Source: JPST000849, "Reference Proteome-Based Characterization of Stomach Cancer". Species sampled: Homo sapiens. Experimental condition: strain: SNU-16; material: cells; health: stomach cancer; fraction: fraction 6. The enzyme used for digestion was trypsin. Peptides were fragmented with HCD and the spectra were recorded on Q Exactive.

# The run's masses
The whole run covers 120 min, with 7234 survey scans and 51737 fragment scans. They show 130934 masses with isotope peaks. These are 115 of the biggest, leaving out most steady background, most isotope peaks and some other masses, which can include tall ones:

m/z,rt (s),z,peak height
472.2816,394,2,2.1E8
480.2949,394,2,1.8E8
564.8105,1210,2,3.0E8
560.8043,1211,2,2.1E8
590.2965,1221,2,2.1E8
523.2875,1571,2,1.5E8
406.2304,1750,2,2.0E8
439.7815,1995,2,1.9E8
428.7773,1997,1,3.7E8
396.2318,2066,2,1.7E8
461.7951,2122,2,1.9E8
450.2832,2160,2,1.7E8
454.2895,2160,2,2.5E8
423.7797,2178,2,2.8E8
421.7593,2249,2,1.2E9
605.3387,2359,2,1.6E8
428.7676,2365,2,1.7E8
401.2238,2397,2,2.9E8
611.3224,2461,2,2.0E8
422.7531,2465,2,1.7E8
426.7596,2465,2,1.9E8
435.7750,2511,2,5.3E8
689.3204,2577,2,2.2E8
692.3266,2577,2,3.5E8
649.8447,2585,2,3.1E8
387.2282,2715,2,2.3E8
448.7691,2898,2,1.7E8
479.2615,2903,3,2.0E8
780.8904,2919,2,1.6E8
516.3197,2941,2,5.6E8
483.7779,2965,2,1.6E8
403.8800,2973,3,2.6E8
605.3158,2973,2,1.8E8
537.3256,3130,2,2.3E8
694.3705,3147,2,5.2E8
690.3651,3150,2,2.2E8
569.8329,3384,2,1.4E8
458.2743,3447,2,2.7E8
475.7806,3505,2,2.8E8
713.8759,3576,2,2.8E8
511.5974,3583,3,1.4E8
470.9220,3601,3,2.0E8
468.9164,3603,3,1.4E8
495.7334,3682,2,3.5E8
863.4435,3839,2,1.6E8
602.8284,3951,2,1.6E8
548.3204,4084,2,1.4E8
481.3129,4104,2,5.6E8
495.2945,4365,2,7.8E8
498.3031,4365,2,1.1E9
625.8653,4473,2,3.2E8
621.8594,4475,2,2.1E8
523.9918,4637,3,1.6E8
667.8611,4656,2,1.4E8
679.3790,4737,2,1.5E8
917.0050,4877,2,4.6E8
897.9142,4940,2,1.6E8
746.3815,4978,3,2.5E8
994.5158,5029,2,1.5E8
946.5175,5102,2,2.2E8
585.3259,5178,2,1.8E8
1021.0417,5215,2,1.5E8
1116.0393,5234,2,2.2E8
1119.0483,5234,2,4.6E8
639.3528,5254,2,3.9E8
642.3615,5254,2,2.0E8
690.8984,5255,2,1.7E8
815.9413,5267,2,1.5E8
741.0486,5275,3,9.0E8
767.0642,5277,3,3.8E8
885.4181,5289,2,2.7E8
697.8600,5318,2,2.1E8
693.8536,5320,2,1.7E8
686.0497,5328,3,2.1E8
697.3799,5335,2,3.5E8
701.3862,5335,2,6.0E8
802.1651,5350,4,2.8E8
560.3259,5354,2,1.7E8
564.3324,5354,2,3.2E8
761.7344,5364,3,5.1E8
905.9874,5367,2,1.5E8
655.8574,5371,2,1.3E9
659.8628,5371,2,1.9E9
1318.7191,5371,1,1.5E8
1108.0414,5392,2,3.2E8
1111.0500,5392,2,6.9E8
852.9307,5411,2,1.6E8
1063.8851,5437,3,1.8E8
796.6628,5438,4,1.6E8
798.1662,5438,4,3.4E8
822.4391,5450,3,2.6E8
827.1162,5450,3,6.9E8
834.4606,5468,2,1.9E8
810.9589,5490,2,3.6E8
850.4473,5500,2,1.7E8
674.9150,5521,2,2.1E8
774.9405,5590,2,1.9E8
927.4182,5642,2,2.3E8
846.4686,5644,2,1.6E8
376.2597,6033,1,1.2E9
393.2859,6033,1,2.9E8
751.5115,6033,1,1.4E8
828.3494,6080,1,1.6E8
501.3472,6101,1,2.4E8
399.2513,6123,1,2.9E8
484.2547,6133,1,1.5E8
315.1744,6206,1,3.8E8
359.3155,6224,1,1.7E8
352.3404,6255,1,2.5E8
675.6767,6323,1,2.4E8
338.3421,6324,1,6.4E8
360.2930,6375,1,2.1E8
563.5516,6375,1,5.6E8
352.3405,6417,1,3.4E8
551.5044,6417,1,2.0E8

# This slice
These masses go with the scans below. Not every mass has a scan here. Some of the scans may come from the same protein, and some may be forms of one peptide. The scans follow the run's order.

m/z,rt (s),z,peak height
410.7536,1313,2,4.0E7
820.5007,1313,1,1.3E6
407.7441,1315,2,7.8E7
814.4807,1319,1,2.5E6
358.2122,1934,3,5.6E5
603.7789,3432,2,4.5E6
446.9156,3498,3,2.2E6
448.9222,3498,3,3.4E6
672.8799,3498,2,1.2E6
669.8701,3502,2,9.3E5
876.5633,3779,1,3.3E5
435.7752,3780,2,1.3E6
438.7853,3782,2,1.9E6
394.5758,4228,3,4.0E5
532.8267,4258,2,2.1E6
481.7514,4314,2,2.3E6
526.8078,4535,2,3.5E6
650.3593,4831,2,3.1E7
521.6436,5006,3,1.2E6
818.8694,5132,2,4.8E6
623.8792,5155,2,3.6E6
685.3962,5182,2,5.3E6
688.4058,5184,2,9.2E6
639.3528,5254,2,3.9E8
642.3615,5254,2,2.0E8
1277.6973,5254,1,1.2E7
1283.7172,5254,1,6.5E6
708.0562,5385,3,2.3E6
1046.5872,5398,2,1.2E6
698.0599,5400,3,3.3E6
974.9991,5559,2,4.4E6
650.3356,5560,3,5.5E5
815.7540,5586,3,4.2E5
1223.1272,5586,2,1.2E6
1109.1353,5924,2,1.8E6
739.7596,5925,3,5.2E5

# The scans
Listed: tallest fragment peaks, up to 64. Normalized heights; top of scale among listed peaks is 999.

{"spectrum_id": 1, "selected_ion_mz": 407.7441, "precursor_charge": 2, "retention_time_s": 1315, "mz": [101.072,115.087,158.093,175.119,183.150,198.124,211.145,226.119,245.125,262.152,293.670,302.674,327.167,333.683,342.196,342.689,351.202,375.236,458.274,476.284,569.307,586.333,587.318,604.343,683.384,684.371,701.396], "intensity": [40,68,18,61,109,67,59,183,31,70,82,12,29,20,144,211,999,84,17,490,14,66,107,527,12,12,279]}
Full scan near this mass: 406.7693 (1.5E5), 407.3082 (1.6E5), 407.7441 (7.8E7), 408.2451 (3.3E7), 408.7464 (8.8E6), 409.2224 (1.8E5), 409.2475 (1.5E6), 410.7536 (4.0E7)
Ions assigned: 351.202 [y(6)++] | 604.343 [y(5)] | 476.284 [y(4)] | 701.396 [y(6)] | 342.689 [y(6)-NH3++] | 226.119 [internal PQ] | 342.196 [y(6)-H2O++] | 183.150 [a(2)] | 587.318 [y(5)-NH3] | 375.236 [y(3)] | 293.670 [y(5)-H2O++] | 262.152 [y(2)] | 198.124 [internal PQ-CO] | 586.333 [y(5)-H2O] | 175.119 [y(1)] | 211.145 [b(2)] | 101.072 [Q immonium] | 245.125 [y(2)-NH3] | 327.167 [internal PQT] | 158.093 [y(1)-NH3] | 458.274 [y(4)-H2O] | 302.674 [y(5)++] | 684.371 [y(6)-NH3] | 683.384 [y(6)-H2O]
Peptide: LPQTLSR
Confidence in the match: 99%
From: Anterior gradient protein 2 homolog (AGR2, O95994)

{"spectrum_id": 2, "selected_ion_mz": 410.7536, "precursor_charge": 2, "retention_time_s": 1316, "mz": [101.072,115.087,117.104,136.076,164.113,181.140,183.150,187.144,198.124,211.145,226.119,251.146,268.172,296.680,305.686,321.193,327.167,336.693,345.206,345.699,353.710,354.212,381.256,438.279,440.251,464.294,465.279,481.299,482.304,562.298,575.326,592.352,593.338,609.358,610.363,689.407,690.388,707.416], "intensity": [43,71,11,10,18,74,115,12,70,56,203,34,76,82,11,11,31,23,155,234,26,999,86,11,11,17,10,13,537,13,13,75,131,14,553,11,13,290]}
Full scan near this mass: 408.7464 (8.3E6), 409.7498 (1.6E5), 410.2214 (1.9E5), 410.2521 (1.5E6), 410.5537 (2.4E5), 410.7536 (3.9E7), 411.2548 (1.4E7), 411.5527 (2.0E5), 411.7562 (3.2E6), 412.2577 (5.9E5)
Relative to scan 1, the neutral mass is about 6.02 Da heavier. The peaks in common include scan 1's b(2). Shifted by that mass: that scan's y(1) to 181.140, y(2) to 268.172, y(3) to 381.256, y(4) to 482.304, y(5) to 610.363.
Ions assigned: 354.212 [y(6)++] | 610.363 [y(5)] | 482.304 [y(4)] | 707.416 [y(6)] | 345.699 [y(6)-NH3++] | 226.119 [internal PQ] | 345.206 [y(6)-H2O++] | 593.338 [y(5)-NH3] | 183.150 [a(2)] | 381.256 [y(3)] | 296.680 [y(5)-H2O++] | 268.172 [y(2)] | 592.352 [y(5)-H2O] | 181.140 [y(1)] | 198.124 [internal PQ-CO] | 211.145 [b(2)] | 101.072 [Q immonium] | 251.146 [y(2)-NH3] | 327.167 [internal PQT] | 164.113 [y(1)-NH3] | 464.294 [y(4)-H2O] | 690.388 [y(6)-NH3] | 689.407 [y(6)-H2O] | 321.193 [b(3)-H2O] | 305.686 [y(5)++] | 440.251 [b(4)] | 465.279 [y(4)-NH3]
Peptide: LPQTLSR(+6)
Confidence in the match: 99%
From: Anterior gradient protein 2 homolog (AGR2, O95994)

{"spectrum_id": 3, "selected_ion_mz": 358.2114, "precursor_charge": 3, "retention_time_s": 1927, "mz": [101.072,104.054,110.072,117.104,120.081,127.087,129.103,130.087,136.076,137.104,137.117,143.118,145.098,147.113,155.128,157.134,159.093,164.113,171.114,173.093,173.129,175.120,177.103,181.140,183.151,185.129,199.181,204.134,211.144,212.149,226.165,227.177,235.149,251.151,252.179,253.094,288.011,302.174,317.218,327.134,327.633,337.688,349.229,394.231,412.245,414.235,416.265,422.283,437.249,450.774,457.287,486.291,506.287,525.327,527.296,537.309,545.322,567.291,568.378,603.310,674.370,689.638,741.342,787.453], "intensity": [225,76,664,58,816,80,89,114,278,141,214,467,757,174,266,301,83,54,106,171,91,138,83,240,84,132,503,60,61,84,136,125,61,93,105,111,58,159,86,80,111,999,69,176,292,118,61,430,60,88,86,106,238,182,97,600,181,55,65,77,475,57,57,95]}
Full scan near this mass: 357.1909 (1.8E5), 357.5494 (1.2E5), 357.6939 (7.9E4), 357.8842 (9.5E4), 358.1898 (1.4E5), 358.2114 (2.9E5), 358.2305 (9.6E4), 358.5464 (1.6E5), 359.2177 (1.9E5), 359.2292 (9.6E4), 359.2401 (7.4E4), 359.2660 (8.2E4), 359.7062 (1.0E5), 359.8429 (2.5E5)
Ions assigned: 337.688 [y(6)++] | 145.098 [a(2)] | 110.072 [H immonium] | 537.309 [y(5)] | 199.181 [internal LI-CO] | 674.370 [y(6)] | 143.118 [internal GL-CO] | 422.283 [y(4)] | 157.134 [internal AL-CO] | 181.140 [y(1)] | 394.231 [y(7)++] | 173.093 [b(2)] | 185.129 [internal AL] | 227.177 [internal LI] | 253.094 [internal HD] | 171.114 [internal GL] | 486.291 [y(9)++] | 252.179 [y(2)] | 787.453 [y(7)] | 251.151 [internal IH] | 450.774 [y(8)++] | 235.149 [y(2)-NH3] | 164.113 [y(1)-NH3]
Peptide: TALIHDGLAR(+6)
Confidence in the match: 99%
From: Small ribosomal subunit protein eS12 (RPS12, P25398)

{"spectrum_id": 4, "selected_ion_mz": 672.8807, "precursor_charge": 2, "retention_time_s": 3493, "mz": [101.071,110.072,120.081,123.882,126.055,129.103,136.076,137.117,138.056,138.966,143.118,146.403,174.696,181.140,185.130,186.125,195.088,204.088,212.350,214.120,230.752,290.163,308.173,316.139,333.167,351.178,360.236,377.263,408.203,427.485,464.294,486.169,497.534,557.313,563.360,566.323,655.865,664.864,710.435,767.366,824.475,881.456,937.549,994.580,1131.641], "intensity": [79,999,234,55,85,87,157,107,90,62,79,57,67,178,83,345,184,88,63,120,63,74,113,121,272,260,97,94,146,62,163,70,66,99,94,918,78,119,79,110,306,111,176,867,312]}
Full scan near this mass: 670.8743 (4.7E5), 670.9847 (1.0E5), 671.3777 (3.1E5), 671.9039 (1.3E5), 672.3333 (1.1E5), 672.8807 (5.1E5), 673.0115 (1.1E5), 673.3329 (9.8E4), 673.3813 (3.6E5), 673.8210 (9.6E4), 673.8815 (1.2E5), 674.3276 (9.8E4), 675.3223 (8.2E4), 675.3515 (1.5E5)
Ions assigned: 110.072 [H immonium] | 566.323 [y(10)++] | 994.580 [y(9)] | 186.125 [a(2)] | 1131.641 [y(10)] | 824.475 [y(7)] | 333.167 [b(3)-H2O] | 351.178 [b(3)] | 120.081 [F immonium] | 195.088 [internal HG] | 181.140 [y(1)] | 464.294 [y(4)] | 408.203 [b(4)] | 214.120 [b(2)] | 308.173 [internal HGI] | 557.313 [y(10)-H2O++] | 360.236 [y(3)-NH3] | 377.263 [y(3)] | 563.360 [y(5)] | 710.435 [y(6)]
Peptide: NVHGINFVSPVR(+6)
Confidence in the match: 99%
From: Dipeptidyl peptidase 1 (CTSC, P53634)

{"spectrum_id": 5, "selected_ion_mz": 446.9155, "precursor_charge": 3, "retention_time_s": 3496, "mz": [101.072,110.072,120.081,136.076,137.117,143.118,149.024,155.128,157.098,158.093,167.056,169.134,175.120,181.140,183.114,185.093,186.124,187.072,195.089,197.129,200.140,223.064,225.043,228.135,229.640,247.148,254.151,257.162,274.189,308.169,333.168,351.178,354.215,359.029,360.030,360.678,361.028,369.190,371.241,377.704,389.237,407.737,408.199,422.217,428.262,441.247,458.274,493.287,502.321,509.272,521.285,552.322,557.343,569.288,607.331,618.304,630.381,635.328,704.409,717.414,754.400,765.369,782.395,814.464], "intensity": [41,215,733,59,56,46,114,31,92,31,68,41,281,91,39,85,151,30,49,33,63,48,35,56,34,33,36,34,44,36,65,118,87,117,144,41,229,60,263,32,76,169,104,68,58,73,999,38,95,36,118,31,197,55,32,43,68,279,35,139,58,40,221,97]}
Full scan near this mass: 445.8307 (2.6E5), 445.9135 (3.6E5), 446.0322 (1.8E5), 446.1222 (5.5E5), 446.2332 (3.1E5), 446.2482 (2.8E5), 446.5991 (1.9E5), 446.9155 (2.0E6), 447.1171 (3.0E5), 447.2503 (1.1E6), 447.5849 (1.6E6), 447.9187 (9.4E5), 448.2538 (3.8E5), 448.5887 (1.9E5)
Compared with scan 4, this peptide measures about 6.02 Da lighter. Shared peaks include scan 4's b(3) and b(4). Moved by the same mass: that scan's y(1) to 175.120, y(3) to 371.241, y(4) to 458.274, y(5) to 557.343, y(6) to 704.409.
Ions assigned: 458.274 [y(4)] | 120.081 [F immonium] | 175.120 [y(1)] | 635.328 [b(6)] | 371.241 [y(3)] | 782.395 [b(7)] | 110.072 [H immonium] | 557.343 [y(5)] | 186.124 [y(3)++] | 351.178 [b(3)] | 521.285 [b(5)] | 408.199 [b(4)] | 157.098 [internal SP-CO] | 354.215 [y(3)-NH3] | 185.093 [internal SP] | 422.217 [internal HGIN] | 333.168 [b(3)-H2O] | 200.140 [internal IN-CO] | 754.400 [a(7)] | 228.135 [internal IN] | 195.089 [internal HG] | 274.189 [y(2)] | 618.304 [b(6)-NH3] | 169.134 [internal PV-CO] | 765.369 [b(7)-NH3] | 493.287 [a(5)] | 704.409 [y(6)] | 229.640 [y(4)++] | 257.162 [y(2)-NH3] | 197.129 [internal PV] | 607.331 [a(6)] | 158.093 [y(1)-NH3]
Peptide: NVHGINFVSPVR
Confidence in the match: 99%
From: Dipeptidyl peptidase 1 (CTSC, P53634)

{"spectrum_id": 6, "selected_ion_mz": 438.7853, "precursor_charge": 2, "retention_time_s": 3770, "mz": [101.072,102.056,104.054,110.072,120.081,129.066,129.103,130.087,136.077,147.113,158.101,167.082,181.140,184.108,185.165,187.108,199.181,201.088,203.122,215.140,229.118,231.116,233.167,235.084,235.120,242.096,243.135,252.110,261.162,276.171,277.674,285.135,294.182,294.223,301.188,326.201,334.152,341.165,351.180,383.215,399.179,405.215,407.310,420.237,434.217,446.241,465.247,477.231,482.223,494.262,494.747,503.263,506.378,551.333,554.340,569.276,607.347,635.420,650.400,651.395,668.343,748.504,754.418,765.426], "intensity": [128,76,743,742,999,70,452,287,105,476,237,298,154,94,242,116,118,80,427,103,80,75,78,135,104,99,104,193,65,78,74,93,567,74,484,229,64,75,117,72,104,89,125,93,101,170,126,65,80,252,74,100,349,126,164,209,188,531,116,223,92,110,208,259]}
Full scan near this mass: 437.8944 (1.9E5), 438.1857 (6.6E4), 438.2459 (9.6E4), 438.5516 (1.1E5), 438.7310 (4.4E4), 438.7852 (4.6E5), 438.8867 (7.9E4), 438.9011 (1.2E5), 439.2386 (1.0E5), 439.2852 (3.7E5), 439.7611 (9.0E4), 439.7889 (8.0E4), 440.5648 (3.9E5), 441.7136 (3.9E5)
Ions assigned: 635.420 [y(5)] | 506.378 [y(4)] | 181.140 [y(1)] | 101.072 [a(2)] | 407.310 [y(3)] | 748.504 [y(6)] | 102.056 [E immonium] | 294.223 [y(2)] | 129.066 [b(2)]
Peptide: GAIEVLIR(+6)
Confidence in the match: 90%
From: RNA-binding protein 25 (RBM25, P49756)

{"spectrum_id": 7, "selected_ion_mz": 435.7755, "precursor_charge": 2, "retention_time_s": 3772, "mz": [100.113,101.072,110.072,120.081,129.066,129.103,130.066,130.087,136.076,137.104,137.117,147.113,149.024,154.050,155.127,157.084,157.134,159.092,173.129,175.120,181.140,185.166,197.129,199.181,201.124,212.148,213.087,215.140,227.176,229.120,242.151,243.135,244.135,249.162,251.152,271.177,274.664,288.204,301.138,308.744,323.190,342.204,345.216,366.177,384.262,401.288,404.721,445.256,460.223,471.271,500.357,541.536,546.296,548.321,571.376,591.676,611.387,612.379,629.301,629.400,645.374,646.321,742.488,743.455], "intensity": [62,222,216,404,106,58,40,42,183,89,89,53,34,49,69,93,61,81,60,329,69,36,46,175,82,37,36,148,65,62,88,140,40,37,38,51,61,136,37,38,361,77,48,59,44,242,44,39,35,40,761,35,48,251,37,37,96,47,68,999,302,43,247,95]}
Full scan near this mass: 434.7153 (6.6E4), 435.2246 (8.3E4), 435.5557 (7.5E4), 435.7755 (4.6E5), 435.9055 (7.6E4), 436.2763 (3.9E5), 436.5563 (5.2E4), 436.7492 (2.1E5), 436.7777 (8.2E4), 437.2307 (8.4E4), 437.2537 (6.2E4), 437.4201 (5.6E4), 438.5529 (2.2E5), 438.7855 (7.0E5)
Relative to scan 6, this peptide measures about 6.02 Da lighter. Shared peaks include scan 6's b(2). Moved by the same mass: that scan's y(1) to 175.120, y(2) to 288.204, y(3) to 401.288, y(4) to 500.357, y(5) to 629.400.
Ions assigned: 629.400 [y(5)] | 500.357 [y(4)] | 175.120 [y(1)] | 742.488 [y(6)] | 401.288 [y(3)] | 101.072 [a(2)] | 199.181 [internal LI-CO] | 215.140 [internal IE-CO] | 243.135 [internal IE] | 288.204 [y(2)] | 129.066 [b(2)] | 611.387 [y(5)-H2O] | 242.151 [b(3)] | 201.124 [internal EV-CO] | 342.204 [internal IEV] | 227.176 [internal LI] | 229.120 [internal EV] | 271.177 [y(2)-NH3] | 612.379 [y(5)-NH3] | 384.262 [y(3)-NH3]
Peptide: GAIEVLIR
Confidence in the match: 99%
From: RNA-binding protein 25 (RBM25, P49756)

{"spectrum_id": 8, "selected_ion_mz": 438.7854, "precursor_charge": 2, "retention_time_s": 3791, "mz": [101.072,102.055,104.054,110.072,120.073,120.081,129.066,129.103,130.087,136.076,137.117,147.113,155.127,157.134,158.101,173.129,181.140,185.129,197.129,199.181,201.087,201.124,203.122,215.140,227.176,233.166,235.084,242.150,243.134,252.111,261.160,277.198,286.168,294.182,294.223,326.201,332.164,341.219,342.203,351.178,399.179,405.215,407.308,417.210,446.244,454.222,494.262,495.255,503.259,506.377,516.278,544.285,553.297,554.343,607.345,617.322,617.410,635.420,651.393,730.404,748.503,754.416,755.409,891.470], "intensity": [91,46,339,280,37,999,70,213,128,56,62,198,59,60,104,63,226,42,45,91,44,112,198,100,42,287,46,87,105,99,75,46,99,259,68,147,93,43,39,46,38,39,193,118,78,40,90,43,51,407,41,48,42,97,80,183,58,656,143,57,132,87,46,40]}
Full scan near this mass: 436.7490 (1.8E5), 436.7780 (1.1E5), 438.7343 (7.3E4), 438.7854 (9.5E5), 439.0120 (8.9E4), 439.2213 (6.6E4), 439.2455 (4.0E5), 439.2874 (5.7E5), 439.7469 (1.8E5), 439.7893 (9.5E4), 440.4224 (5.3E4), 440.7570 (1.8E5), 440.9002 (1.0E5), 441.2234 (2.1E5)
The same precursor as scan 6 and at about the same time. Recurring here: that scan's b(2), y(1), y(2), y(3), y(4), y(5) and y(6).
Ions assigned: 635.420 [y(5)] | 506.377 [y(4)] | 181.140 [y(1)] | 407.308 [y(3)] | 748.503 [y(6)] | 101.072 [a(2)] | 242.150 [b(3)] | 129.066 [b(2)] | 294.223 [y(2)] | 617.410 [y(5)-H2O] | 277.198 [y(2)-NH3] | 102.055 [E immonium] | 342.203 [internal IEV]
Peptide: GAIEVLIR(+6)
Confidence in the match: 99%
From: RNA-binding protein 25 (RBM25, P49756)

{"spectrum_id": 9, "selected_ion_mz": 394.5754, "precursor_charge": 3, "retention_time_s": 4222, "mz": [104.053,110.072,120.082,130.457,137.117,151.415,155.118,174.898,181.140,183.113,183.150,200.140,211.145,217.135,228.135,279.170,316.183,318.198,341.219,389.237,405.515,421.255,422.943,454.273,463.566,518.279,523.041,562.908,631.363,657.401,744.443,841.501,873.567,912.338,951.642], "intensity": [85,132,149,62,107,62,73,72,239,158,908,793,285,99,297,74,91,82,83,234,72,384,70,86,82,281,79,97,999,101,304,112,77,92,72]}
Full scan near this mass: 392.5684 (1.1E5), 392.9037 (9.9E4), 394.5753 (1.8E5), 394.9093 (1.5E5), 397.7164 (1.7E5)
Ions assigned: 631.363 [y(5)] | 183.150 [internal IP-CO] | 200.140 [a(2)] | 421.255 [y(7)++] | 744.443 [y(6)] | 228.135 [b(2)] | 211.145 [internal IP] | 518.279 [y(4)] | 181.140 [y(1)] | 389.237 [y(3)] | 110.072 [H immonium] | 841.501 [y(7)] | 316.183 [y(5)++] | 341.219 [b(3)] | 318.198 [y(2)]
Peptide: NLIPILEAHR(+6)
Confidence in the match: 99%
From: Dedicator of cytokinesis protein 6 (DOCK6, Q96HP0)

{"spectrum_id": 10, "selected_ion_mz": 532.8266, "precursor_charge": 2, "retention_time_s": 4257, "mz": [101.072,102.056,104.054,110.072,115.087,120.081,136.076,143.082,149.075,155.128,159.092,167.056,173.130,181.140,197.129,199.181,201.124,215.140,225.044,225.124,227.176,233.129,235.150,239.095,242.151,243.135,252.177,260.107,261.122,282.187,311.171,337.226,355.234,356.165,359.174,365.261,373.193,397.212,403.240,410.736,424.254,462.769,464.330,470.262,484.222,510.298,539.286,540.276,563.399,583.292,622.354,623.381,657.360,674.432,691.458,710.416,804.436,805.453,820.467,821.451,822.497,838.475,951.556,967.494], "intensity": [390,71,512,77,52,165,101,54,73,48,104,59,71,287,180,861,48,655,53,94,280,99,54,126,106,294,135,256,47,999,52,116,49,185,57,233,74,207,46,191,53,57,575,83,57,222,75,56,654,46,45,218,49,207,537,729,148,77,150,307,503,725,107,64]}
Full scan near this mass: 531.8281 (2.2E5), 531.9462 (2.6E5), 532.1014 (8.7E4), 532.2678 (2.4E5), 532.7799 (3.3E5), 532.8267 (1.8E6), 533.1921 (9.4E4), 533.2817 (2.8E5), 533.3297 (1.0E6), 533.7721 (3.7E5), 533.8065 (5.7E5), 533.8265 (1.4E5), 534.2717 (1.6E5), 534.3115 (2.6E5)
Ions assigned: 282.187 [y(2)] | 199.181 [a(2)] | 710.416 [y(6)] | 838.475 [y(7)] | 101.072 [Q immonium] | 821.451 [y(7)-NH3] | 181.140 [y(1)] | 227.176 [b(2)] | 510.298 [y(4)] | 623.381 [y(5)] | 397.212 [y(3)] | 410.736 [y(7)-H2O++] | 820.467 [y(7)-H2O] | 337.226 [b(3)-H2O] | 951.556 [y(8)] | 242.151 [internal LQ] | 173.130 [internal SL-CO] | 424.254 [b(4)-H2O] | 355.234 [b(3)] | 201.124 [internal SL]
Peptide: LLQSLLDTR(+6)
Confidence in the match: 99%
From: Protein flightless-1 homolog (FLII, Q13045)

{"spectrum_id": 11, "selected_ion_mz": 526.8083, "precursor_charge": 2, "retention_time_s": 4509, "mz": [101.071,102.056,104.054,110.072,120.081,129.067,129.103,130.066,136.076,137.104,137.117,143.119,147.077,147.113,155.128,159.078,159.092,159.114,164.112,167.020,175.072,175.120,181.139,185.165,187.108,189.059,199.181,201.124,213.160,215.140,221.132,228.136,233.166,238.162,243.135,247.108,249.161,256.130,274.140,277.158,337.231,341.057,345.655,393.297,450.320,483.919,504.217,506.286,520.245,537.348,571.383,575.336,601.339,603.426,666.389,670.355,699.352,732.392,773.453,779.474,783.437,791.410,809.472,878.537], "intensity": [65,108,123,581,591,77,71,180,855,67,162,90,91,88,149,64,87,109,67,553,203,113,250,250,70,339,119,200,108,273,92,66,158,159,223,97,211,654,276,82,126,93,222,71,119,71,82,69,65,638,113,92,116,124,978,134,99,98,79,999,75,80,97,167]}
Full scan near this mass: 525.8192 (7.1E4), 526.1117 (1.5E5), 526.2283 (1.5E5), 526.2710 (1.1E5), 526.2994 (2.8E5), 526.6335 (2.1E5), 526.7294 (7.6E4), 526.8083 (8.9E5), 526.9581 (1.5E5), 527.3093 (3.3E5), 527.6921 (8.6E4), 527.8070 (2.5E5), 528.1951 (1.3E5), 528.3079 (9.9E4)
Ions assigned: 779.474 [y(7)] | 666.389 [y(6)] | 256.130 [b(3)-H2O] | 537.348 [y(5)] | 274.140 [b(3)] | 181.139 [y(1)] | 175.072 [b(2)] | 878.537 [y(8)] | 238.162 [y(2)] | 337.231 [y(3)] | 450.320 [y(4)] | 102.056 [E immonium] | 221.132 [y(2)-NH3] | 147.077 [a(2)] | 164.112 [y(1)-NH3]
Peptide: SSVLESLVGR(+6)
Confidence in the match: 99%
From: Dynamin-1-like protein (DNM1L, O00429)

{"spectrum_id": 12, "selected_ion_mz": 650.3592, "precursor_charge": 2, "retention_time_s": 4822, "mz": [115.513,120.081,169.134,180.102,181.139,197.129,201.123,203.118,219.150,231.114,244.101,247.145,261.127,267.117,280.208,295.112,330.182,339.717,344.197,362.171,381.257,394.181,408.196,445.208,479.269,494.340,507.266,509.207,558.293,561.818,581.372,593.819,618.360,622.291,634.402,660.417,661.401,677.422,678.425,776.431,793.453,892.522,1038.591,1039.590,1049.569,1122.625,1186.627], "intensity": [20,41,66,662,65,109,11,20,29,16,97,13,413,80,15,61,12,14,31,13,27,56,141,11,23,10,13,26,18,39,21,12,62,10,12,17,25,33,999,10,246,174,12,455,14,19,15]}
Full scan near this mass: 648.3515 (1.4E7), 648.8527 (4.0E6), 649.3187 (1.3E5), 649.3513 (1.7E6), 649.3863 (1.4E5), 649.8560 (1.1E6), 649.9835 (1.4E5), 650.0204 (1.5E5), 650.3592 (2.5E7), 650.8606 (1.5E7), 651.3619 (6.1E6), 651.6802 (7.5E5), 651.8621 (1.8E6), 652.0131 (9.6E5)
Ions assigned: 678.425 [y(6)] | 1039.590 [y(9)] | 261.127 [b(2)] | 793.453 [y(7)] | 892.522 [y(8)] | 408.196 [b(3)] | 197.129 [b(2)-CH4SO] | 267.117 [internal M(ox)F-CO] | 181.139 [y(1)] | 618.360 [p-CH4SO++] | 295.112 [internal M(ox)F] | 394.181 [internal M(ox)FV] | 120.081 [F immonium] | 561.818 [y(10)-CH4SO++] | 344.197 [b(3)-CH4SO] | 219.150 [internal FV-CO] | 381.257 [y(3)] | 509.207 [internal M(ox)FVD] | 661.401 [y(6)-NH3] | 479.269 [a(4)] | 581.372 [y(5)] | 1122.625 [y(10)-CH4SO] | 558.293 [b(5)-CH4SO] | 660.417 [y(6)-H2O] | 280.208 [y(2)] | 1186.627 [y(10)] | 339.717 [y(6)++] | 247.145 [internal FV] | 362.171 [internal FVD] | 507.266 [b(4)] | 593.819 [y(10)++] | 201.123 [internal SL] | 494.340 [y(4)] | 622.291 [b(5)] | 776.431 [y(7)-NH3]
Peptide: IM(ox)FVDPSLTVR(+6)
Confidence in the match: 99%
From: Anterior gradient protein 2 homolog (AGR2, O95994) (or a close relative)

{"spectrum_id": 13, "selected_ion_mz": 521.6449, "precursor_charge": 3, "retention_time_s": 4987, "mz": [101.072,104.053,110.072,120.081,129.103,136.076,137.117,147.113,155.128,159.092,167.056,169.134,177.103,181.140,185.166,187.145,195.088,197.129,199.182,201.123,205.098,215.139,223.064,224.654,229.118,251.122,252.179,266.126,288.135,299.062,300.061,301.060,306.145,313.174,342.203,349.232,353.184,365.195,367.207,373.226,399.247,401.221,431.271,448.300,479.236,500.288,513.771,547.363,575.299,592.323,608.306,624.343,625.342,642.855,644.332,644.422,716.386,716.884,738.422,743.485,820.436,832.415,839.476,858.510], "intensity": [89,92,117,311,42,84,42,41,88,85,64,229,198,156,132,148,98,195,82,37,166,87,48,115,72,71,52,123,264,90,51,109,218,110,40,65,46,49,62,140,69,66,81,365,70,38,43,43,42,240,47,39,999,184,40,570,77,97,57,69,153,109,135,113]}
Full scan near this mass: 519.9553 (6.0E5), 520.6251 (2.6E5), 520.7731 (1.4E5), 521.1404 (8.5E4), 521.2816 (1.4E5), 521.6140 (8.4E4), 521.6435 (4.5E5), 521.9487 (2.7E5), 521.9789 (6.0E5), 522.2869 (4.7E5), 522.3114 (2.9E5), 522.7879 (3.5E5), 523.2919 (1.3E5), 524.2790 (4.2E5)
Ions assigned: 644.422 [y(6)] | 448.300 [y(4)] | 592.323 [b(6)] | 181.140 [y(1)] | 820.436 [b(8)] | 266.126 [b(3)] | 110.072 [H immonium] | 224.654 [y(4)++] | 858.510 [y(8)] | 195.088 [b(2)] | 431.271 [y(4)-NH3] | 479.236 [b(5)] | 743.485 [y(7)] | 252.179 [y(2)] | 365.195 [b(4)] | 547.363 [y(5)] | 575.299 [b(6)-NH3] | 342.203 [internal LLD]
Peptide: GHAVNLLDVPVPVAR(+6)
Confidence in the match: 99%
From: Dynamin-1-like protein (DNM1L, O00429)

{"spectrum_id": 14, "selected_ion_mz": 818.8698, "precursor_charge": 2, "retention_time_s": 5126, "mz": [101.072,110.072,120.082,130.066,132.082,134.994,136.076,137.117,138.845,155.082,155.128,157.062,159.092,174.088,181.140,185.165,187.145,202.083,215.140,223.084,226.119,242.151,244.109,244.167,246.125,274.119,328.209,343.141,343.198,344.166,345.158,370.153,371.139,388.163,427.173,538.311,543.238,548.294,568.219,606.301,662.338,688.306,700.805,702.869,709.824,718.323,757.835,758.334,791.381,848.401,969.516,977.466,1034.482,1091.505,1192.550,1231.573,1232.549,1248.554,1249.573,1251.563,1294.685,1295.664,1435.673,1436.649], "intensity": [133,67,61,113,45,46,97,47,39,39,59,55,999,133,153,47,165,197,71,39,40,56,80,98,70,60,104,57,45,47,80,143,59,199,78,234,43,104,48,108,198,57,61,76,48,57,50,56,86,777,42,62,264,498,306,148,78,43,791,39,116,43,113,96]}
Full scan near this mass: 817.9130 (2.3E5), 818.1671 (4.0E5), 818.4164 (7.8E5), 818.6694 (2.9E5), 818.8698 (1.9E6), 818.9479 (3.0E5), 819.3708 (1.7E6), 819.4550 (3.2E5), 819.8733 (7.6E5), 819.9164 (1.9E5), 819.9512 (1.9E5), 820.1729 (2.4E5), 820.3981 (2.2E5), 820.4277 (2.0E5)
Ions assigned: 159.092 [W immonium] | 1249.573 [y(11)] | 848.401 [y(7)] | 1091.505 [y(9)] | 1192.550 [y(10)] | 1034.482 [y(8)] | 388.163 [b(3)] | 662.338 [y(5)] | 202.083 [b(2)] | 181.140 [y(1)] | 1231.573 [y(11)-H2O] | 370.153 [b(3)-H2O] | 174.088 [a(2)] | 548.294 [y(4)] | 328.209 [y(2)] | 136.076 [Y immonium] | 791.381 [y(6)] | 244.109 [internal WG] | 345.158 [internal WGT] | 1232.549 [y(11)-NH3] | 427.173 [b(4)-H2O] | 246.125 [internal SW-CO] | 120.082 [F immonium] | 274.119 [internal SW] | 371.139 [b(3)-NH3] | 709.824 [y(12)-NH3++]
Peptide: NSWGTGWGENGYFR(+6)
Confidence in the match: 99%
From: Dipeptidyl peptidase 1 (CTSC, P53634)

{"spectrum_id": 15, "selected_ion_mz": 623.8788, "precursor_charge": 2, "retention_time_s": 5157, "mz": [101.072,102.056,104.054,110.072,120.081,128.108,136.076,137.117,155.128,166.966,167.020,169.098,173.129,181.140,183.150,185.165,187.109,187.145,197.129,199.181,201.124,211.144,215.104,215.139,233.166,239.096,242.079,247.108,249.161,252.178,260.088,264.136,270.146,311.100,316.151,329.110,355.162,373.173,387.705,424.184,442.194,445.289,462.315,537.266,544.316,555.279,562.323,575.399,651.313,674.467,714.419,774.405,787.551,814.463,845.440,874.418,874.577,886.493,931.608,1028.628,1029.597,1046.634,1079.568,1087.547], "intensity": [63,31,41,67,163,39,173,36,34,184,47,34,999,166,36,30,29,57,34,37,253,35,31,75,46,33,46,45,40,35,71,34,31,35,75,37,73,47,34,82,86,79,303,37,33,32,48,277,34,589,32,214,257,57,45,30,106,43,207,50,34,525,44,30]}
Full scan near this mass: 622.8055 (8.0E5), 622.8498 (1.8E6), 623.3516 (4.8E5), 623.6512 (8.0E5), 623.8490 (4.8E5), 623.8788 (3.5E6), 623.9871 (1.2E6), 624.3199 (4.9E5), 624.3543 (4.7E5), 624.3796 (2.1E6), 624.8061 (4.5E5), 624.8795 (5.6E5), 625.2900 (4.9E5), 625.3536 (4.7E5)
Ions assigned: 173.129 [a(2)] | 674.467 [y(6)] | 1046.634 [y(10)] | 462.315 [y(4)] | 575.399 [y(5)] | 787.551 [y(7)] | 201.124 [b(2)] | 931.608 [y(9)] | 181.140 [y(1)] | 874.577 [y(8)] | 442.194 [b(5)-H2O] | 445.289 [y(4)-NH3] | 316.151 [b(3)] | 355.162 [b(4)-H2O] | 260.088 [internal DGS] | 1028.628 [y(10)-H2O] | 373.173 [b(4)] | 242.079 [internal DGS-H2O] | 183.150 [internal LP-CO] | 252.178 [y(2)] | 211.144 [internal LP] | 555.279 [b(6)-H2O]
Peptide: SIDGSIVLPLAR(+6)
Confidence in the match: 99%
From: Endoplasmic reticulum transmembrane helix translocase (ATP13A1, Q9HD20)

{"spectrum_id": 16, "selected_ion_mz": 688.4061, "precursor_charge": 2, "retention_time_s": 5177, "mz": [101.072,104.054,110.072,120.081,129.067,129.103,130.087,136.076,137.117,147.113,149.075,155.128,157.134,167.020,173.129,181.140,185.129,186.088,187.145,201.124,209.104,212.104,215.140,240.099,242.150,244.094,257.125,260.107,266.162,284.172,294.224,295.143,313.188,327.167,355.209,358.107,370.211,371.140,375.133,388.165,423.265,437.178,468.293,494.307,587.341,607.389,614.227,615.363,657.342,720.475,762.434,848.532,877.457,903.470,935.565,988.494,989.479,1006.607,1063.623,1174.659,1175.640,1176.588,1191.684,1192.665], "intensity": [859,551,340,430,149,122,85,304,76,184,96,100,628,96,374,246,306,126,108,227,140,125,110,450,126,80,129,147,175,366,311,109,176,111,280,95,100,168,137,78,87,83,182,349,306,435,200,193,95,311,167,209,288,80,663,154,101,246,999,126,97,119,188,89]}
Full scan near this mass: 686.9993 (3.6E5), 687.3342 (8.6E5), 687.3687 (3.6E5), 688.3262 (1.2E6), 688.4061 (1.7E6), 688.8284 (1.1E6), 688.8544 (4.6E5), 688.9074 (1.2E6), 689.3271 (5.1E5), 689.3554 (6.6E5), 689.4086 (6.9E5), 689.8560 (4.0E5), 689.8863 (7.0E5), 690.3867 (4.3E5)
Ions assigned: 1063.623 [y(10)] | 101.072 [Q immonium] | 935.565 [y(8)] | 157.134 [a(2)] | 607.389 [y(5)] | 494.307 [y(4)] | 294.224 [y(2)] | 720.475 [y(6)] | 587.341 [y(11)-H2O++] | 185.129 [b(2)] | 181.140 [y(1)] | 1006.607 [y(9)] | 848.532 [y(7)] | 1191.684 [y(11)] | 313.188 [b(3)] | 129.067 [internal GA] | 257.125 [internal QGA] | 242.150 [internal LQ] | 186.088 [internal QG] | 1174.659 [y(11)-NH3] | 370.211 [b(4)] | 423.265 [y(3)]
Peptide: ALQGASQIIAEIR(+6)
Confidence in the match: 99%
From: Dynamin-1-like protein (DNM1L, O00429)

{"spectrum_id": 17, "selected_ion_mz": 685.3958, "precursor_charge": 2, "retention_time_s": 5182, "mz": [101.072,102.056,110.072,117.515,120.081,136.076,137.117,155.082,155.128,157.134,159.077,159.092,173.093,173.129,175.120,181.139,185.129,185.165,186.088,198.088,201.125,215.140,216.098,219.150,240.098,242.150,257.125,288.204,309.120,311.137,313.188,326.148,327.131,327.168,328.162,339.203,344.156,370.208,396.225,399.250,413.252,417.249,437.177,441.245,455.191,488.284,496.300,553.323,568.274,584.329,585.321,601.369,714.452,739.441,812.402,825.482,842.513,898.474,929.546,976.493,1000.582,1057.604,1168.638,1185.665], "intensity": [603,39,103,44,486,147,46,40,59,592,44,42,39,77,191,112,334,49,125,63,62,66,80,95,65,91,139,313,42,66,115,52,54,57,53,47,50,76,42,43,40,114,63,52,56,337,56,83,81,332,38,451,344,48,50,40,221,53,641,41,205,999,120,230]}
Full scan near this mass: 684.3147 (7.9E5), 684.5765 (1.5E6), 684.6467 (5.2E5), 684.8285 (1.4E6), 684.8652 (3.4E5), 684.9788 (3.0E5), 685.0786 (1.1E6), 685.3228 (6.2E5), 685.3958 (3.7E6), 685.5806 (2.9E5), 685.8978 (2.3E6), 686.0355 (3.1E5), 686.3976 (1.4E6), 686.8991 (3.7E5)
Relative to scan 16, this peptide measures about 6.02 Da lighter. Shared peaks include scan 16's b(2), b(3) and b(4). Moved by the same mass: that scan's y(1) to 175.120, y(2) to 288.204, y(3) to 417.249, y(4) to 488.284, y(5) to 601.369.
Ions assigned: 1057.604 [y(10)] | 929.546 [y(8)] | 101.072 [Q immonium] | 157.134 [a(2)] | 601.369 [y(5)] | 714.452 [y(6)] | 488.284 [y(4)] | 185.129 [b(2)] | 288.204 [y(2)] | 1185.665 [y(11)] | 842.513 [y(7)] | 1000.582 [y(9)] | 175.120 [y(1)] | 257.125 [internal QGA] | 186.088 [internal QG] | 1168.638 [y(11)-NH3] | 313.188 [b(3)] | 417.249 [y(3)] | 242.150 [internal LQ] | 216.098 [internal SQ] | 370.208 [b(4)] | 198.088 [internal SQ-H2O] | 441.245 [b(5)] | 344.156 [internal QGAS] | 159.077 [internal AS] | 413.252 [a(5)] | 825.482 [y(7)-NH3] | 102.056 [E immonium]
Peptide: ALQGASQIIAEIR
Confidence in the match: 99%
From: Dynamin-1-like protein (DNM1L, O00429)

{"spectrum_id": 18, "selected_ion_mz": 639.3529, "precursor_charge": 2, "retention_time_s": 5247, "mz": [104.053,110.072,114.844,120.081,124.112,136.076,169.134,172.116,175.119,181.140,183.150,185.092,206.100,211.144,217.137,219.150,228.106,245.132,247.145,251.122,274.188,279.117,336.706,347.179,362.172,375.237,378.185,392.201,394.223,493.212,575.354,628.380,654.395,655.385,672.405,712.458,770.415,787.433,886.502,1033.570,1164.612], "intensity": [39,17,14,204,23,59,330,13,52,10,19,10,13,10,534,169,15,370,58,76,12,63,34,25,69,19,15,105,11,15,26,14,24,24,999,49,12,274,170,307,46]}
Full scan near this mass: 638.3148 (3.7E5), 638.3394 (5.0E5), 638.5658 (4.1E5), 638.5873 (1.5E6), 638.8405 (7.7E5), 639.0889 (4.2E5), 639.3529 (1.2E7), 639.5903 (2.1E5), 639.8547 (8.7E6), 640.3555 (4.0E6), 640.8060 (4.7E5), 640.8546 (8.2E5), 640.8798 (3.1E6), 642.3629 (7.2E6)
Ions assigned: 672.405 [y(6)] | 217.137 [a(2)] | 245.132 [b(2)] | 1033.570 [y(9)] | 787.433 [y(7)] | 120.081 [F immonium] | 886.502 [y(8)] | 219.150 [internal FV-CO] | 392.201 [b(3)] | 251.122 [internal MF-CO] | 362.172 [internal FVD] | 279.117 [internal MF] | 247.145 [internal FV] | 175.119 [y(1)] | 1164.612 [y(10)] | 104.053 [M immonium] | 336.706 [y(6)++] | 575.354 [y(5)] | 655.385 [y(6)-NH3] | 654.395 [y(6)-H2O] | 375.237 [y(3)] | 493.212 [internal MFVD] | 378.185 [internal MFV] | 274.188 [y(2)] | 394.223 [y(7)++] | 185.092 [internal PS]
Peptide: IMFVDPSLTVR
Confidence in the match: 99%
From: Anterior gradient protein 2 homolog (AGR2, O95994) (or a close relative)

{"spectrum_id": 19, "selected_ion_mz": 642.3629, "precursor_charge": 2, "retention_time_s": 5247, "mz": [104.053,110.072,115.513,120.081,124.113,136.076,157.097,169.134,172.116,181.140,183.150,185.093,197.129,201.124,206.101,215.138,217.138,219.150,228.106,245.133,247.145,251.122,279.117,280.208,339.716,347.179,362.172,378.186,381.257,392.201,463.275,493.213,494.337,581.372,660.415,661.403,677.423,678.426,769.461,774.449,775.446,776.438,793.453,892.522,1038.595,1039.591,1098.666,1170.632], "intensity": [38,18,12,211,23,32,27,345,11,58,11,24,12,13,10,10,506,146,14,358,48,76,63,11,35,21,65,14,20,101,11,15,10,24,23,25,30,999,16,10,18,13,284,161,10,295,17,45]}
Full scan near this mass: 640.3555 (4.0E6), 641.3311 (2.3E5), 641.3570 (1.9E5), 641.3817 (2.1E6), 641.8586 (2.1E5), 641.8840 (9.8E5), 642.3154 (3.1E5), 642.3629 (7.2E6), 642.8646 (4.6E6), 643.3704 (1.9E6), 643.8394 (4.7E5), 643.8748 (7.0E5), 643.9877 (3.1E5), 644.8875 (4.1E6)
Relative to scan 18, this peptide measures about 6.02 Da heavier. The peaks in common include scan 18's b(2) and b(3). Shifted by that mass: that scan's y(1) to 181.140, y(2) to 280.208, y(3) to 381.257, y(5) to 581.372, y(6) to 678.426.
Ions assigned: 678.426 [y(6)] | 217.138 [a(2)] | 245.133 [b(2)] | 1039.591 [y(9)] | 793.453 [y(7)] | 120.081 [F immonium] | 892.522 [y(8)] | 219.150 [internal FV-CO] | 392.201 [b(3)] | 251.122 [internal MF-CO] | 362.172 [internal FVD] | 279.117 [internal MF] | 181.140 [y(1)] | 247.145 [internal FV] | 1170.632 [y(10)] | 104.053 [M immonium] | 339.716 [y(6)++] | 157.097 [internal PS-CO] | 661.403 [y(6)-NH3] | 185.093 [internal PS] | 581.372 [y(5)] | 660.415 [y(6)-H2O] | 381.257 [y(3)] | 775.446 [y(7)-H2O] | 493.213 [internal MFVD] | 378.186 [internal MFV] | 201.124 [internal SL] | 197.129 [internal LT-H2O] | 280.208 [y(2)] | 215.138 [internal LT] | 494.337 [y(4)]
Peptide: IMFVDPSLTVR(+6)
Confidence in the match: 99%
From: Anterior gradient protein 2 homolog (AGR2, O95994) (or a close relative)

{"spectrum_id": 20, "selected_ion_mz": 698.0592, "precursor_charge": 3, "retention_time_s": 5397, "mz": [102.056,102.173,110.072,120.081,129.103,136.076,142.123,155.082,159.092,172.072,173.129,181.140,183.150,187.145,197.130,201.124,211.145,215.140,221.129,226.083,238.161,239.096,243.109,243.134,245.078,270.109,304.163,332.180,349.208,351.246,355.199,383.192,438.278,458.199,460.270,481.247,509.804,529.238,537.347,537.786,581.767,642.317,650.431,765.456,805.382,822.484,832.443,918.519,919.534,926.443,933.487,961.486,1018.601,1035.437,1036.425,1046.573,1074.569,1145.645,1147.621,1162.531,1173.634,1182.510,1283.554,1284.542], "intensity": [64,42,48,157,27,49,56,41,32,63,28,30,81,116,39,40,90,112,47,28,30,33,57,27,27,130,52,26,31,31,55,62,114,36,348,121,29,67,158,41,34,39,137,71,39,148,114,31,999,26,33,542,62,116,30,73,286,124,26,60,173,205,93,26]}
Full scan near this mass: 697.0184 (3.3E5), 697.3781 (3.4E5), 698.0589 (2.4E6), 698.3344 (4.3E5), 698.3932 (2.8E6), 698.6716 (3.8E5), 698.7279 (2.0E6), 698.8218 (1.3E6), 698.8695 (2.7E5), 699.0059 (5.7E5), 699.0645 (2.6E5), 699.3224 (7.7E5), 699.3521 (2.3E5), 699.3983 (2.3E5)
Ions assigned: 919.534 [y(9)] | 961.486 [b(8)] | 460.270 [y(9)++] | 1074.569 [b(9)] | 1173.634 [b(10)] | 537.347 [y(5)] | 822.484 [y(8)] | 650.431 [y(6)] | 270.109 [internal PGD] | 1145.645 [a(10)] | 481.247 [b(8)++] | 438.278 [y(4)] | 832.443 [b(7)] | 215.140 [internal EI-CO] | 211.145 [internal PI] | 183.150 [internal PI-CO] | 1046.573 [a(9)] | 765.456 [y(7)] | 102.056 [E immonium] | 1018.601 [y(10)] | 383.192 [internal PGDI] | 155.082 [internal PG] | 537.786 [b(9)++] | 201.124 [internal SI] | 197.130 [internal VP] | 933.487 [a(8)] | 159.092 [W immonium] | 349.208 [b(2)] | 351.246 [y(3)] | 238.161 [y(2)] | 181.140 [y(1)] | 509.804 [y(10)++] | 173.129 [internal SI-CO] | 245.078 [internal DE] | 243.134 [internal EI] | 332.180 [b(2)-NH3]
Peptide: WR(+6)PIASDEIVPGDIVSIGR(+6)
Confidence in the match: 99%
From: Endoplasmic reticulum transmembrane helix translocase (ATP13A1, Q9HD20)

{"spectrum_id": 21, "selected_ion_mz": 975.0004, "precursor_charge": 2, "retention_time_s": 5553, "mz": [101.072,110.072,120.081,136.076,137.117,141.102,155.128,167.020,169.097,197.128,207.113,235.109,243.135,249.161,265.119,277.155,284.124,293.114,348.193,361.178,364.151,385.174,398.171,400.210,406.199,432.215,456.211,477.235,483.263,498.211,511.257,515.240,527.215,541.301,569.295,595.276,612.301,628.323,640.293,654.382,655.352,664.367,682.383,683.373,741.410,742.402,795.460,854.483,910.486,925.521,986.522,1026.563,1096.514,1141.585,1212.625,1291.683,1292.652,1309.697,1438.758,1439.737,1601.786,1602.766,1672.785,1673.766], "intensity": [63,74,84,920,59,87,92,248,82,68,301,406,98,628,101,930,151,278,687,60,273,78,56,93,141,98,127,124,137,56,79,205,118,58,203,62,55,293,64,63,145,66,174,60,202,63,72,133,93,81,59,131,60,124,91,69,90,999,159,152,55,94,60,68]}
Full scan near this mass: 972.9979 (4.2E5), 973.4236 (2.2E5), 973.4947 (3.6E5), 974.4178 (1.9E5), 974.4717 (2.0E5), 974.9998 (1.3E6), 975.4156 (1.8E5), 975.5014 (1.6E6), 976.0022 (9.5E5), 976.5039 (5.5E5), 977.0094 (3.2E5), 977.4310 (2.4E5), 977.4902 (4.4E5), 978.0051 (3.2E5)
Ions assigned: 1309.697 [y(12)] | 277.155 [b(2)] | 136.076 [Y immonium] | 348.193 [b(3)] | 249.161 [a(2)] | 235.109 [internal YA] | 207.113 [internal YA-CO] | 628.323 [y(5)] | 293.114 [internal YE] | 364.151 [internal AYE] | 515.240 [y(4)] | 569.295 [internal PADTAL] | 741.410 [y(6)] | 1438.758 [y(13)] | 284.124 [internal PAD] | 655.352 [y(12)++] | 483.263 [a(4)] | 854.483 [y(7)] | 1026.563 [y(9)] | 456.211 [internal PADTA] | 1141.585 [y(10)] | 527.215 [internal YAYE] | 265.119 [internal YE-CO] | 400.210 [y(3)] | 155.128 [y(1)] | 1212.625 [y(11)] | 1292.652 [y(12)-NH3] | 141.102 [internal PA-CO] | 169.097 [internal PA] | 925.521 [y(8)] | 511.257 [b(4)] | 385.174 [internal PADT] | 1291.683 [y(12)-H2O] | 640.293 [b(5)] | 137.117 [y(1)-H2O] | 398.171 [internal YAY] | 498.211 [y(4)-NH3] | 1601.786 [y(14)] | 612.301 [a(5)]
Peptide: LYAYEPADTALLLDNMK(+8)
Confidence in the match: 99%
From: Anterior gradient protein 2 homolog (AGR2, O95994)

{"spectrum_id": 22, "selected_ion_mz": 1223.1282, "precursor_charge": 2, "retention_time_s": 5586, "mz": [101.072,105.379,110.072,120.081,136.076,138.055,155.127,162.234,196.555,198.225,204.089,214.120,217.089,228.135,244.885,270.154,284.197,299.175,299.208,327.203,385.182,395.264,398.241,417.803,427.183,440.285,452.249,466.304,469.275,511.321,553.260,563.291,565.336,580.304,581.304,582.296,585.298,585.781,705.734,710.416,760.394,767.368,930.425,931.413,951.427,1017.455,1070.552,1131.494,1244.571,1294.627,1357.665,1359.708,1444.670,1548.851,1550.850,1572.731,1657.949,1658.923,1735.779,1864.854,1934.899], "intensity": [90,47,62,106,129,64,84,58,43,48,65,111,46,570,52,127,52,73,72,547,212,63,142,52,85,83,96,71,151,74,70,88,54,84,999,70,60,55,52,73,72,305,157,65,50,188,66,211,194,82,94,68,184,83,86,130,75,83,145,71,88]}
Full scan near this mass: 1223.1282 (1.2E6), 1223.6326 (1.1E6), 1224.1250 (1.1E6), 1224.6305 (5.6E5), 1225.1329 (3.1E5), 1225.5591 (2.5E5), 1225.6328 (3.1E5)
Ions assigned: 581.304 [y(5)] | 228.135 [b(2)] | 327.203 [b(3)] | 767.368 [y(7)] | 385.182 [y(3)] | 1131.494 [y(10)] | 1244.571 [y(11)] | 1017.455 [y(9)] | 930.425 [y(8)] | 398.241 [internal NVLA] | 136.076 [Y immonium] | 270.154 [y(2)] | 214.120 [internal NV] | 1357.665 [y(12)] | 101.072 [Q immonium] | 1934.899 [y(17)] | 563.291 [y(5)-H2O] | 427.183 [internal PVDD] | 155.127 [y(1)] | 440.285 [b(4)] | 511.321 [b(5)] | 710.416 [b(7)] | 299.208 [a(3)] | 1070.552 [b(10)-H2O] | 565.336 [b(6)-NH3] | 284.197 [internal VLA]
Peptide: INVLAAQYQSLLNSYGEPVDDK(+8)
Confidence in the match: 99%
From: Dynamin-1-like protein (DNM1L, O00429)

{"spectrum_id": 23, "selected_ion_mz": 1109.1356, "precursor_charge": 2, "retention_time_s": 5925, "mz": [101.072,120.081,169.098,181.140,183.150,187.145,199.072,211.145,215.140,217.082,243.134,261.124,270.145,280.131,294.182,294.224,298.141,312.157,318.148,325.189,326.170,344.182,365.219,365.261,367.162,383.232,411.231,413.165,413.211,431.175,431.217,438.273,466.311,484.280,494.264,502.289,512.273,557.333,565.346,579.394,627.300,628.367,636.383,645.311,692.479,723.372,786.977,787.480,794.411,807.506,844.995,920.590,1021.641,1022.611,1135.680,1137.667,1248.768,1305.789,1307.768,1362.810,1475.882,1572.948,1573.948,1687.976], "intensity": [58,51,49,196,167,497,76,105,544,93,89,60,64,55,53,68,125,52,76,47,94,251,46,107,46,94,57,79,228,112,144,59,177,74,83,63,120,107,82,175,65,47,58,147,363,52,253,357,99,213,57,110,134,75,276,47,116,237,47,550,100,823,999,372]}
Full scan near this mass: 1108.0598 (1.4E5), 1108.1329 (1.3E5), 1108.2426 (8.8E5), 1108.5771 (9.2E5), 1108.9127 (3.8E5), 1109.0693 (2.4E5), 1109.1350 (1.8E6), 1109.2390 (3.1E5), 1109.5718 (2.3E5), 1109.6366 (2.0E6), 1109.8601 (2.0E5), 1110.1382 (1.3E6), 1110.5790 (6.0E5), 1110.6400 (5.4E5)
Ions assigned: 1573.948 [y(15) isotope] | 1572.948 [y(15)] | 1362.810 [y(13)] | 215.140 [b(2)] | 187.145 [a(2)] | 1687.976 [y(16)] | 692.479 [y(6)] | 787.480 [y(15)++ isotope] | 1135.680 [y(10)] | 786.977 [y(15)++] | 344.182 [b(3)] | 1305.789 [y(12)] | 807.506 [y(7)] | 181.140 [y(1)] | 466.311 [y(4)] | 579.394 [y(5)] | 183.150 [internal PL-CO] | 645.311 [b(6)] | 431.217 [b(4)] | 1021.641 [y(9)] | 512.273 [b(5)-H2O] | 1248.768 [y(11)] | 920.590 [y(8)] | 365.261 [y(3)] | 211.145 [internal PL] | 1475.882 [y(14)] | 326.170 [b(3)-H2O] | 217.082 [internal ES] | 243.134 [internal LE] | 199.072 [internal ES-H2O] | 294.224 [y(2)] | 627.300 [b(6)-H2O] | 438.273 [internal PLGGL] | 312.157 [internal VDP] | 325.189 [internal PLGG]
Peptide: TLESVDPLGGLNTIDILTAIR(+6)
Confidence in the match: 90%
From: Dynamin-1-like protein (DNM1L, O00429)

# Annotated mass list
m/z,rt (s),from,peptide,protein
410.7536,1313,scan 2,LPQTLSR(+6),AGR2
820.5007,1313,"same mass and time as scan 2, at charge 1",LPQTLSR(+6),AGR2
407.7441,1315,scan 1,LPQTLSR,AGR2
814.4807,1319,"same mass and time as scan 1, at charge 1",LPQTLSR,AGR2
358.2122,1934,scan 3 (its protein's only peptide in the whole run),TALIHDGLAR(+6),RPS12 (rests on one peptide)
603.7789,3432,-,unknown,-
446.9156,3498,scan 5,NVHGINFVSPVR,CTSC
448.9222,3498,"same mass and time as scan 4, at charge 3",NVHGINFVSPVR(+6),CTSC
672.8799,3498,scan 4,NVHGINFVSPVR(+6),CTSC
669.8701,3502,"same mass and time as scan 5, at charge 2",NVHGINFVSPVR,CTSC
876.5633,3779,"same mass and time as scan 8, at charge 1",GAIEVLIR(+6),RBM25
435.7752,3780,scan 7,GAIEVLIR,RBM25
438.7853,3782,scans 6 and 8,GAIEVLIR(+6),RBM25
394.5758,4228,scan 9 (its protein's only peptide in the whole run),NLIPILEAHR(+6),DOCK6 (rests on one peptide)
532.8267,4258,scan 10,LLQSLLDTR(+6),FLII
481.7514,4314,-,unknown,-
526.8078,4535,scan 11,SSVLESLVGR(+6),DNM1L
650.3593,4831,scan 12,IM(ox)FVDPSLTVR(+6),AGR2 (or a close relative)
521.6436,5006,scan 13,GHAVNLLDVPVPVAR(+6),DNM1L
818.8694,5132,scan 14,NSWGTGWGENGYFR(+6),CTSC
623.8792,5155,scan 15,SIDGSIVLPLAR(+6),ATP13A1
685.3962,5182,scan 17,ALQGASQIIAEIR,DNM1L
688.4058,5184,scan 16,ALQGASQIIAEIR(+6),DNM1L
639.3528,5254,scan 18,IMFVDPSLTVR,AGR2 (or a close relative)
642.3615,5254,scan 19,IMFVDPSLTVR(+6),AGR2 (or a close relative)
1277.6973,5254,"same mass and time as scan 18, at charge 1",IMFVDPSLTVR,AGR2 (or a close relative)
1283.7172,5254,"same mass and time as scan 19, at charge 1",IMFVDPSLTVR(+6),AGR2 (or a close relative)
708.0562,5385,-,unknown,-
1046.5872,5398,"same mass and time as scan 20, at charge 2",WR(+6)PIASDEIVPGDIVSIGR(+6),ATP13A1
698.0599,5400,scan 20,WR(+6)PIASDEIVPGDIVSIGR(+6),ATP13A1
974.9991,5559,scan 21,LYAYEPADTALLLDNMK(+8),AGR2
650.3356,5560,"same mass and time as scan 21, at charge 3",LYAYEPADTALLLDNMK(+8),AGR2
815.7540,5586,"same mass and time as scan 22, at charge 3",INVLAAQYQSLLNSYGEPVDDK(+8),DNM1L
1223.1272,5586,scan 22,INVLAAQYQSLLNSYGEPVDDK(+8),DNM1L
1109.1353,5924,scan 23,TLESVDPLGGLNTIDILTAIR(+6),DNM1L
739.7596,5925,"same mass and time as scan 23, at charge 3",TLESVDPLGGLNTIDILTAIR(+6),DNM1L

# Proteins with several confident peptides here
- Scans 1, 2, 12, 18, 19 and 21: 3 peptides of Anterior gradient protein 2 homolog (AGR2, O95994). These scans cover residues 40-46, 128-138 and 149-165 of its 175 residues. 1 of the peptides could also come from a close relative.
- Scans 4, 5 and 14: 2 peptides of Dipeptidyl peptidase 1 (CTSC, P53634). These scans cover residues 239-250 and 427-440 of its 463 residues.
- Scans 11, 13, 16, 17, 22 and 23: 5 peptides of Dynamin-1-like protein (DNM1L, O00429). These scans cover residues 39-48, 308-329, 377-397, 620-634 and 719-731 of its 736 residues.
- Scans 15 and 20: 2 peptides of Endoplasmic reticulum transmembrane helix translocase (ATP13A1, Q9HD20). These scans cover residues 309-327 and 786-797 of its 1204 residues.